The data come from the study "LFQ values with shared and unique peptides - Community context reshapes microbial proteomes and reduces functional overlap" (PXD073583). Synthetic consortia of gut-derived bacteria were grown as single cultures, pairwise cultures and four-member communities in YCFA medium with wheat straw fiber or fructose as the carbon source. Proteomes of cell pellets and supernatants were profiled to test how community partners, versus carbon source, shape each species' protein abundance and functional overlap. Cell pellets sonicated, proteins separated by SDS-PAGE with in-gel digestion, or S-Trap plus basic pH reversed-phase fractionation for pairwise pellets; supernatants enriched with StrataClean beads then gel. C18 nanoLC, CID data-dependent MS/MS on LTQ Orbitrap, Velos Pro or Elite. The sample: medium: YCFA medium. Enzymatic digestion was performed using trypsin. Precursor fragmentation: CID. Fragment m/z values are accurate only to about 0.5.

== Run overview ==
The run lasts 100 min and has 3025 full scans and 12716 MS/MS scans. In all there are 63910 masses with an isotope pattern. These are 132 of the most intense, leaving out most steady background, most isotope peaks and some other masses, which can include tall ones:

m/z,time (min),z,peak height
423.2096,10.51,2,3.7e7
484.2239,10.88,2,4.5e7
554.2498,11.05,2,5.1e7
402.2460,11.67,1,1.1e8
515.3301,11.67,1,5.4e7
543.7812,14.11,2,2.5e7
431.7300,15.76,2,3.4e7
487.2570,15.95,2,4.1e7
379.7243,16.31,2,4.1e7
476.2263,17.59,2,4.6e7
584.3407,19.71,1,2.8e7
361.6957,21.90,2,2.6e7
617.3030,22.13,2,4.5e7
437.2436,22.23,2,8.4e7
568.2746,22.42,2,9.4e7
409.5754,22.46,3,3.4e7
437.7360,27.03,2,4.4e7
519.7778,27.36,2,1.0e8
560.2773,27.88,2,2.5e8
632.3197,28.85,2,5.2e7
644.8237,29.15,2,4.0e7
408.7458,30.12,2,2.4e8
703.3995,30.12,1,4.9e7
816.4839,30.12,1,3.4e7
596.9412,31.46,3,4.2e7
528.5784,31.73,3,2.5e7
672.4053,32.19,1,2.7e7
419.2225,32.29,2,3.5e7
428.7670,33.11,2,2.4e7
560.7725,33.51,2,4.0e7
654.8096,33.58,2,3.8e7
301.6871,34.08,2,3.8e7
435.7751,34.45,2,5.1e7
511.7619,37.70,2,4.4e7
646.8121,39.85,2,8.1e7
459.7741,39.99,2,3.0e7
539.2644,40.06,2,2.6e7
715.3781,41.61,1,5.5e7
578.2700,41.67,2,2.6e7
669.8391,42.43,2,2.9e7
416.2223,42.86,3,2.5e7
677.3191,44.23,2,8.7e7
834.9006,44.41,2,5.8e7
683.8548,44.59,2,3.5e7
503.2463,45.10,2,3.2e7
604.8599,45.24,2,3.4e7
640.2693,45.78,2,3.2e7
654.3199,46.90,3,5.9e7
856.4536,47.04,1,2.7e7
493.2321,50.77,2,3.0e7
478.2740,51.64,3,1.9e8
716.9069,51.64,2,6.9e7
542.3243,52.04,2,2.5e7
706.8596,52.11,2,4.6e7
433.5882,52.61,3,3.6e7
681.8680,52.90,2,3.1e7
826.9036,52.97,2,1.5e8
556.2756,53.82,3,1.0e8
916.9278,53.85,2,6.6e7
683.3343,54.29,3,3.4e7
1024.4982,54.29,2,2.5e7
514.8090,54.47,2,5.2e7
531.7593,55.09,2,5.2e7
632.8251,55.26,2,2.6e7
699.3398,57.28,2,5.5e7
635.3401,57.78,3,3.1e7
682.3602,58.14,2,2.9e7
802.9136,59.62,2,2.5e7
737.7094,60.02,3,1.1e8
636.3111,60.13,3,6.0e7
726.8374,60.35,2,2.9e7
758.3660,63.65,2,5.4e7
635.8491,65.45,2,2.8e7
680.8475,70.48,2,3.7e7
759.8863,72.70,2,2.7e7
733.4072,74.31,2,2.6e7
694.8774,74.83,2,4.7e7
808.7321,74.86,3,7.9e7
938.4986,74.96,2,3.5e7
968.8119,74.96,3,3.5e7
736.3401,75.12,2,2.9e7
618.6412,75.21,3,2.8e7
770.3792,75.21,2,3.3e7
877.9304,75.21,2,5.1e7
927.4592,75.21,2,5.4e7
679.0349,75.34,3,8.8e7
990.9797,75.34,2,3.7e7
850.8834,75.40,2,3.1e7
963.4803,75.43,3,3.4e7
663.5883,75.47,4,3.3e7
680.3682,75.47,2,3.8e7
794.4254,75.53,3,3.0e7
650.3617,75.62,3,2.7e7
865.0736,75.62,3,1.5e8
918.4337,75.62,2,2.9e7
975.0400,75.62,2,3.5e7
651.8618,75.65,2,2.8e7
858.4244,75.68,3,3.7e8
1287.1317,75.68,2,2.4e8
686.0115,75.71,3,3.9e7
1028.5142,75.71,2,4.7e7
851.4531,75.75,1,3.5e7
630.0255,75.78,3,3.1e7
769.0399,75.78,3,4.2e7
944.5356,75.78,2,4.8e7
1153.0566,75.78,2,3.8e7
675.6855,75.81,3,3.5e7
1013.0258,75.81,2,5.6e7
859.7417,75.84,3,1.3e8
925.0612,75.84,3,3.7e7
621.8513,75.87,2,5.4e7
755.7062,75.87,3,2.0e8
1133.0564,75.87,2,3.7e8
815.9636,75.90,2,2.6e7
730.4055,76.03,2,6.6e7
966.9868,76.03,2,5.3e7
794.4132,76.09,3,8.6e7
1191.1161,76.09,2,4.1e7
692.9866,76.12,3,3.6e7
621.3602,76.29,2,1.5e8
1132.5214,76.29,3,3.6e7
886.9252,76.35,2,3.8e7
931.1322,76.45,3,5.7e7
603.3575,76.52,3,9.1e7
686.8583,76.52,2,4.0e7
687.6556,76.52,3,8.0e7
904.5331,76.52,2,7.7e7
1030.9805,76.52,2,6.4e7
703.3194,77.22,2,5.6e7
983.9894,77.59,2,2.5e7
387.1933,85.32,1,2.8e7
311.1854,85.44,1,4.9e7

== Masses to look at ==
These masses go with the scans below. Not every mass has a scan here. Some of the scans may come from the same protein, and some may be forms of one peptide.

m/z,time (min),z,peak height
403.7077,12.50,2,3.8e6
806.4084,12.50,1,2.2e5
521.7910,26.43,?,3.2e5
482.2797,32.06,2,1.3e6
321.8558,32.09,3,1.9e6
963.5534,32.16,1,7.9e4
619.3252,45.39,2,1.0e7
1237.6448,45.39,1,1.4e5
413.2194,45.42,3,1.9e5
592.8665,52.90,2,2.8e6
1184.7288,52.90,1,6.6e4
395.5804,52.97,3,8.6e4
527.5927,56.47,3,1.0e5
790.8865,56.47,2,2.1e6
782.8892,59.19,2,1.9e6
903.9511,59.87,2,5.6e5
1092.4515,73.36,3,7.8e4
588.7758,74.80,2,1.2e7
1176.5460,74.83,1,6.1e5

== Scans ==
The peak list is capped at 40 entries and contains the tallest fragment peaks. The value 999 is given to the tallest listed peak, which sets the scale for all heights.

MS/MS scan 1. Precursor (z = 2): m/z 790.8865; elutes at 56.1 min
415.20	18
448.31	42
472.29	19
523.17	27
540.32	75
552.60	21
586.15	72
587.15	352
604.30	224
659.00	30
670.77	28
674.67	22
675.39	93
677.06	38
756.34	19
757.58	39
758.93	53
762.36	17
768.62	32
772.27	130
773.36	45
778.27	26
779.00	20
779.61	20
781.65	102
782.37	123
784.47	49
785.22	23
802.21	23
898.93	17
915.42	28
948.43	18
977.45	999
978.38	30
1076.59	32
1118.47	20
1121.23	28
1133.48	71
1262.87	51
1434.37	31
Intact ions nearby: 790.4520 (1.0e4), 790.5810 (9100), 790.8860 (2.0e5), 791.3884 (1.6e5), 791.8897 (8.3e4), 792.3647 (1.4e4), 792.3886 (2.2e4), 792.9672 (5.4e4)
Candidate: M[+15.9949]GNEGVPTLNEYLK (99%)
Fragment annotation: y8 977.45, b6-NH3 587.15, b6 604.30, p-H2O++ 781.65, b6-H2O 586.15, y10 1133.48, b8-H2O 784.47, b4 448.31, y9 1076.59, y8 isotope 978.38, b9 915.42, b8 802.21, b8-NH3 785.22, y6 779.61, y6-NH3 762.36

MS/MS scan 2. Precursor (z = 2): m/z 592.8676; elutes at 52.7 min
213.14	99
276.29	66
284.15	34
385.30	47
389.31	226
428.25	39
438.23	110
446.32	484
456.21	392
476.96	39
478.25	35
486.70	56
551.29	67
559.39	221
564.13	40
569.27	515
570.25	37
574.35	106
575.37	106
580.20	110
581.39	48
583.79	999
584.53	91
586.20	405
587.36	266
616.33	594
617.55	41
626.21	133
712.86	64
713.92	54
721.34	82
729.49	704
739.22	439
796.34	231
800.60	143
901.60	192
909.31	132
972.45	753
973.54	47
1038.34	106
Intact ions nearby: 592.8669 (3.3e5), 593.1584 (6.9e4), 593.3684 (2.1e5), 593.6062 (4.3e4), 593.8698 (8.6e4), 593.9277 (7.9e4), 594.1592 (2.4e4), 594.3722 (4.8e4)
Candidate: VIATAIGLGIEK (99%)
Fragment annotation: p-H2O++ 583.79, y10 972.45, y7 729.49, y6 616.33, b6 569.27, y4 446.32, b8 739.22, b5 456.21, b9 796.34, y3 389.31, y5 559.39, y9 901.60, y8 800.60, b7 626.21, b10 909.31, b5-H2O 438.23, b11 1038.34, b2 213.14, b8-H2O 721.34, b6-H2O 551.29, y2 276.29, y10++ 486.70, b4 385.30, y10 isotope 973.54, b6 isotope 570.25, b3 284.15

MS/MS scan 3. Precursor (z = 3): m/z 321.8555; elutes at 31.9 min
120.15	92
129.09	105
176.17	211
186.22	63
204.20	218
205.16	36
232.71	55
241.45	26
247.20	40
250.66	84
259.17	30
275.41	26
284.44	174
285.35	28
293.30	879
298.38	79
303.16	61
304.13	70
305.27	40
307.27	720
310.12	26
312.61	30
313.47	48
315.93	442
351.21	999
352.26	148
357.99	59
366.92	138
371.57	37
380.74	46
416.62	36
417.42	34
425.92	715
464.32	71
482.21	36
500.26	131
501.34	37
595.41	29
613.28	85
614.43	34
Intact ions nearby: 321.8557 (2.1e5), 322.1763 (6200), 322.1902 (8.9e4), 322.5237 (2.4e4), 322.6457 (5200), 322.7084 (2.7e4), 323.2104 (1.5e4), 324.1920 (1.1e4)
Candidate: LKEELFGK (99%)
Fragment annotation: y3 351.21, b5++ 307.27, y7++ 425.92, p-H2O+++ 315.93, y2 204.20, y3++ 176.17, y7+++ 284.44, y3 isotope 352.26, b4 500.26, y1-H2O 129.09, imm(F) 120.15, b5 613.28, b4++ 250.66, y4 464.32, y4++ 232.71, b6++ 380.74, b4 isotope 501.34, b5 isotope 614.43

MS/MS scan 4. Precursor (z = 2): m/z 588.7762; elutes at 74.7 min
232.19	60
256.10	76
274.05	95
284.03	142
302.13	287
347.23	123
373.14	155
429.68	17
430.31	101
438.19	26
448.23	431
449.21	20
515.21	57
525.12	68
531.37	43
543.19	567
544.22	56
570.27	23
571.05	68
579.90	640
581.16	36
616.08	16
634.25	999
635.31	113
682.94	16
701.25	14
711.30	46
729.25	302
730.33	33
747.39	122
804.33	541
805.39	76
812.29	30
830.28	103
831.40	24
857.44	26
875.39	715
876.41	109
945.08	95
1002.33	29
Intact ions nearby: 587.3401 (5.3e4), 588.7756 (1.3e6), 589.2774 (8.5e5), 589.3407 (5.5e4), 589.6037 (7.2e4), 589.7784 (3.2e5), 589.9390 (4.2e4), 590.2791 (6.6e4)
Candidate: DWAGLWTDGR (99%)
Fragment annotation: y5 634.25, y8 875.39, p-H2O++ 579.90, b5 543.19, y7 804.33, y4 448.23, b6 729.25, b2 302.13, b3 373.14, b2-H2O 284.03, y3 347.23, y6 747.39, y5 isotope 635.31, y8 isotope 876.41, b7 830.28, b4 or y4-H2O 430.31, a2 274.05, y7 isotope 805.39, b5-H2O 525.12, y2 232.19, a5 515.21, b5 isotope 544.22, b6-H2O 711.30, y9++ 531.37, b7-H2O 812.29, b9 1002.33, y8-H2O 857.44, y8++ 438.19, b7 isotope 831.40, y4 isotope 449.21

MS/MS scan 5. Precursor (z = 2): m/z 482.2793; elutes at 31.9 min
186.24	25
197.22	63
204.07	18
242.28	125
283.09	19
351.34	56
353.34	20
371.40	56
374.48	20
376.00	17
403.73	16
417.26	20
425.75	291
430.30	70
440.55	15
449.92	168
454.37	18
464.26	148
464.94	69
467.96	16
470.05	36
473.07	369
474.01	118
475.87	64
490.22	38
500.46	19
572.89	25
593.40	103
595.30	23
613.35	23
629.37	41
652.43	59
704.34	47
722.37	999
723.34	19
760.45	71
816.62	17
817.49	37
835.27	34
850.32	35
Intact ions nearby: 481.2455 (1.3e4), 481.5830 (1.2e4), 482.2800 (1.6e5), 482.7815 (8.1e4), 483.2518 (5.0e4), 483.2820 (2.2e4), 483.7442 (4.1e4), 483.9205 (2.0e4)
Same neutral mass as scan 3, at another charge and at about the same time. The peaks in common include scan 3's b5, y3, y4 and y7++.
Candidate: LKEELFGK (99%)
Fragment annotation: y6 722.37, p-H2O++ 473.07, y7++ 425.75, y4 464.26, b2 242.28, y5 593.40, b6 760.45, y3 351.34, b3 371.40, y6-H2O 704.34, b7 817.49, y2-H2O 186.24, b5-H2O 595.30, b5 613.35, y6 isotope 723.34

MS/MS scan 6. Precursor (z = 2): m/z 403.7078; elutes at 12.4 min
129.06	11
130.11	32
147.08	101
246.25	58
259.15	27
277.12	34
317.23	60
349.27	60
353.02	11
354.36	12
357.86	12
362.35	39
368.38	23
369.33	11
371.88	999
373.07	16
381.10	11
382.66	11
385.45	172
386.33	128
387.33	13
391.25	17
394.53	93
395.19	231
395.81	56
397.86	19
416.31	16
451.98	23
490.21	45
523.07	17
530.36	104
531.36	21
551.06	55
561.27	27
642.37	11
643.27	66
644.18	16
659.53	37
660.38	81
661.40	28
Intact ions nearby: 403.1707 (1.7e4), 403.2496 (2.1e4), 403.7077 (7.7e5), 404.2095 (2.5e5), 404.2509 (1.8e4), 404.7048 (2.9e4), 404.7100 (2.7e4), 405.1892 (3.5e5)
Candidate: M[+15.9949]ENVAVK (99%)
Fragment annotation: y5 530.36, y1 147.08, p-H2O++ 394.53, b6 660.38, b6-NH3 643.27, y3 317.23, y2 246.25, b4 490.21, y6 659.53, b2 277.12, y1-NH3 130.11, b6 isotope 661.40, b2-H2O 259.15, b5 561.27, y5 isotope 531.36, b6-NH3 isotope 644.18

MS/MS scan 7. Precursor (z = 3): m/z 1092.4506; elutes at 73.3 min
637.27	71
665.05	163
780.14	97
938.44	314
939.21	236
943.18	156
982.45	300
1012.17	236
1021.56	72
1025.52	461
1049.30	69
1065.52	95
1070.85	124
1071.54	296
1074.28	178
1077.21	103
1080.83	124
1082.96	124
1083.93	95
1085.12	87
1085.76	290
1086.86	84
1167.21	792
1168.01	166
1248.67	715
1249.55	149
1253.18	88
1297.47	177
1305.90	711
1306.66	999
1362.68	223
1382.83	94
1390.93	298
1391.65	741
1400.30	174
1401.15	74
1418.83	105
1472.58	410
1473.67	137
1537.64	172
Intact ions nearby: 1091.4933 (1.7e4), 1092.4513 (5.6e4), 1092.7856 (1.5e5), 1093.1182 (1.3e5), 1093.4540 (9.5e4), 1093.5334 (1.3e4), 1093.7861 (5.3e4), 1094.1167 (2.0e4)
Candidate: MAEYGIDYYM[+15.9949]M[+15.9949]PTSDFHNSEYAADFFK (90%)
Fragment annotation: y19++ 1167.21, y20++ 1248.67, y21++ 1305.90, y24++ 1472.58, y16++ 938.44, y24+++ 982.45, y23++ 1390.93, y18++ 1085.76, y17++ 1012.17, y22++ 1362.68, b11 1400.30, b6 665.05, b8 943.18, y9 1077.21, b7 780.14, b10 1253.18, b11 isotope 1401.15, a6 637.27

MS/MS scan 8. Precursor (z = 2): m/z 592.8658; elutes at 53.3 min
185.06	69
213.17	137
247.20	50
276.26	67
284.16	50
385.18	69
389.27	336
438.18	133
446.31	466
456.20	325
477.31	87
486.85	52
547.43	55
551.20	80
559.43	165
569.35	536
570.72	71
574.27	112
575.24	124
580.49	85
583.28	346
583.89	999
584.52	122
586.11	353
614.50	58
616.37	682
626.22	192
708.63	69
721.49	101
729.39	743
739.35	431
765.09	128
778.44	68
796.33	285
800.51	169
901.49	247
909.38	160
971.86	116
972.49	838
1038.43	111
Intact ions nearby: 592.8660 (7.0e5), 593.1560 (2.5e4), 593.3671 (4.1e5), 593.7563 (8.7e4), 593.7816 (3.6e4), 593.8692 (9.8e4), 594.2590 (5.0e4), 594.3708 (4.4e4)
The same precursor as scan 2. The peaks in common include scan 2's y4, y5, y6, y7, y8, y9, y10 and y10++.
Candidate: VIATAIGLGIEK (99%)
Fragment annotation: p-H2O++ 583.89, y10 972.49, y7 729.39, y6 616.37, b6 569.35, y4 446.31, b8 739.35, y3 389.27, b5 456.20, b9 796.33, y9 901.49, b7 626.22, y8 800.51, y5 559.43, b10 909.38, b2 213.17, b5-H2O 438.18, b11 1038.43, b8-H2O 721.49, b6-H2O 551.20, a2 185.06, b4 385.18, b9-H2O 778.44, y2 276.26, y10++ 486.85, b3 284.16

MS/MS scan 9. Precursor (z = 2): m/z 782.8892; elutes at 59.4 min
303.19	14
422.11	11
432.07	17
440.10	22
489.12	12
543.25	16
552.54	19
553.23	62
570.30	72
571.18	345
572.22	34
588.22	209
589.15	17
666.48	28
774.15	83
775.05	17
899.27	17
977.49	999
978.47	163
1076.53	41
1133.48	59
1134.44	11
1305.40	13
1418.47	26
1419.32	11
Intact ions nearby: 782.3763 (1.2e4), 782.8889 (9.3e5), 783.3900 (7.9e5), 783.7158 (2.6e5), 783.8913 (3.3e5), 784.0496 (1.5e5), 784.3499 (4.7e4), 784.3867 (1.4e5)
Against scan 1, this peptide measures about 15.99 Da lighter. Shared peaks include that scan's y8, y9 and y10. Shifted by that mass: that scan's b4 to 432.07, b6 to 588.22.
Candidate: MGNEGVPTLNEYLK (99%)
Fragment annotation: y8 977.49, b6-NH3 571.18, b6 588.22, y8 isotope 978.47, p-H2O++ 774.15, b6-H2O 570.30, y10 1133.48, y9 1076.53, b6-NH3 isotope 572.22, y5 666.48, b13 1418.47, b4 432.07, b6 isotope 589.15, b5 489.12, b13 isotope 1419.32, y10 isotope 1134.44

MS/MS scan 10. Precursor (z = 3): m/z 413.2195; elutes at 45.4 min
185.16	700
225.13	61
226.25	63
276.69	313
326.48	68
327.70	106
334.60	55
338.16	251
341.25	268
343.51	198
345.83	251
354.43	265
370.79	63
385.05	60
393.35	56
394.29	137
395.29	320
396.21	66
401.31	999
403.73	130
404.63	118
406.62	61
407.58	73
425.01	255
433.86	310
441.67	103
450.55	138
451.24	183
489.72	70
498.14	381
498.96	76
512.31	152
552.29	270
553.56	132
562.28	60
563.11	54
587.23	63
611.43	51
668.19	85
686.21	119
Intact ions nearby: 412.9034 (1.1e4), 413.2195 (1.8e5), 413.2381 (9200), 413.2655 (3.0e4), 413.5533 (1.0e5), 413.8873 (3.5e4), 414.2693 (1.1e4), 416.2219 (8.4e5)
Candidate: EIEGTGVTLYR (99%)
Fragment annotation: y9++ 498.14, y4++ 276.69, y8++ 433.86, y4 552.29, y6-H2O++ 345.83, y2 338.16, b7++ 343.51, y3 451.24, b5-H2O 512.31, b8++ 394.29, b7 686.21, b9-H2O++ 441.67, y5++ 326.48, b6 587.23, b2-H2O 225.13, b7-H2O++ 334.60

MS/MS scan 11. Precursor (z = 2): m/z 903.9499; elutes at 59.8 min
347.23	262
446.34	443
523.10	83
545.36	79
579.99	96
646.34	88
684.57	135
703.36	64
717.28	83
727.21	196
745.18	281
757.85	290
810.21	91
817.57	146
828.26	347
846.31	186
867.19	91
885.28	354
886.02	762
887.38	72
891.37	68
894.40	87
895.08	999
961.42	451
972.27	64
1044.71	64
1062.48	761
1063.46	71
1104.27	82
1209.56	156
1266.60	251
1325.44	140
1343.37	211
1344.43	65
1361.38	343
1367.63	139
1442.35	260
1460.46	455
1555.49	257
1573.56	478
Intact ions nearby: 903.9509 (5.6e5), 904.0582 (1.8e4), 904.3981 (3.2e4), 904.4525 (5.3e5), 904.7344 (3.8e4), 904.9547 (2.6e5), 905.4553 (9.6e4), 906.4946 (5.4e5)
Candidate: EYFTGFTGSNGTVVISK (99%)
Fragment annotation: p-H2O++ 895.08, y11 1062.48, b15 1573.56, b14 1460.46, y10 961.42, y4 446.34, b8-H2O 885.28, b7-H2O 828.26, b13 1361.38, y15++ 757.85, b6 745.18, y3 347.23, b15-H2O 1555.49, y13 1266.60, b13-H2O 1343.37, b6-H2O 727.21, b7 846.31, y12 1209.56, y8 817.57, y14 1367.63, y14++ 684.57, b5-H2O 579.99, y6 646.34, a6 717.28, b4-H2O 523.10, b10 1104.27, y5 545.36, y9-NH3 887.38, y11 isotope 1063.46, b9-H2O 972.27, y11-H2O 1044.71, y7 703.36

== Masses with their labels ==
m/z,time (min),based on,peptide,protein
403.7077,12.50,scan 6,M[+15.9949]ENVAVK,Xaa-Pro aminopeptidase (A0A1M6EIM7)
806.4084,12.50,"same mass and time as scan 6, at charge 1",M[+15.9949]ENVAVK,Xaa-Pro aminopeptidase (A0A1M6EIM7)
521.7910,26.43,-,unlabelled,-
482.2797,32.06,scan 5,LKEELFGK,Xaa-Pro aminopeptidase (A0A1M6EIM7)
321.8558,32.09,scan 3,LKEELFGK,Xaa-Pro aminopeptidase (A0A1M6EIM7)
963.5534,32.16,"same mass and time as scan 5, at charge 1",LKEELFGK,Xaa-Pro aminopeptidase (A0A1M6EIM7)
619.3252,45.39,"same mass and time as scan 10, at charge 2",EIEGTGVTLYR,Xaa-Pro aminopeptidase (A0A1M6EIM7)
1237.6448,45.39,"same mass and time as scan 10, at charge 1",EIEGTGVTLYR,Xaa-Pro aminopeptidase (A0A1M6EIM7)
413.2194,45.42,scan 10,EIEGTGVTLYR,Xaa-Pro aminopeptidase (A0A1M6EIM7)
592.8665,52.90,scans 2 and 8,VIATAIGLGIEK,Xaa-Pro aminopeptidase (A0A1M6EIM7)
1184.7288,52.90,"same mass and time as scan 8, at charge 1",VIATAIGLGIEK,Xaa-Pro aminopeptidase (A0A1M6EIM7)
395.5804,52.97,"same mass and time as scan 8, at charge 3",VIATAIGLGIEK,Xaa-Pro aminopeptidase (A0A1M6EIM7)
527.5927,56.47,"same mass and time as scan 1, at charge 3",M[+15.9949]GNEGVPTLNEYLK,Xaa-Pro aminopeptidase (A0A1M6EIM7)
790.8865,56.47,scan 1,M[+15.9949]GNEGVPTLNEYLK,Xaa-Pro aminopeptidase (A0A1M6EIM7)
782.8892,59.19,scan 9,MGNEGVPTLNEYLK,Xaa-Pro aminopeptidase (A0A1M6EIM7)
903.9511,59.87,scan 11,EYFTGFTGSNGTVVISK,Xaa-Pro aminopeptidase (A0A1M6EIM7)
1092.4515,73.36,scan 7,MAEYGIDYYM[+15.9949]M[+15.9949]PTSDFHNSEYAADFFK,Xaa-Pro aminopeptidase (A0A1M6EIM7)
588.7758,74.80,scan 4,DWAGLWTDGR,Xaa-Pro aminopeptidase (A0A1M6EIM7)
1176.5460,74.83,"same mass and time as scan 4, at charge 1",DWAGLWTDGR,Xaa-Pro aminopeptidase (A0A1M6EIM7)

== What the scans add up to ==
- Scans 1, 2, 3, 4, 5, 6, 7, 8, 9, 10 and 11: 8 peptides of Xaa-Pro aminopeptidase (SAMN02745229_03737, A0A1M6EIM7, Butyrivibrio fibrisolvens). These scans cover residues 14-20, 30-56, 59-85, 93-117, 132-143 and 177-184 of its 618 residues.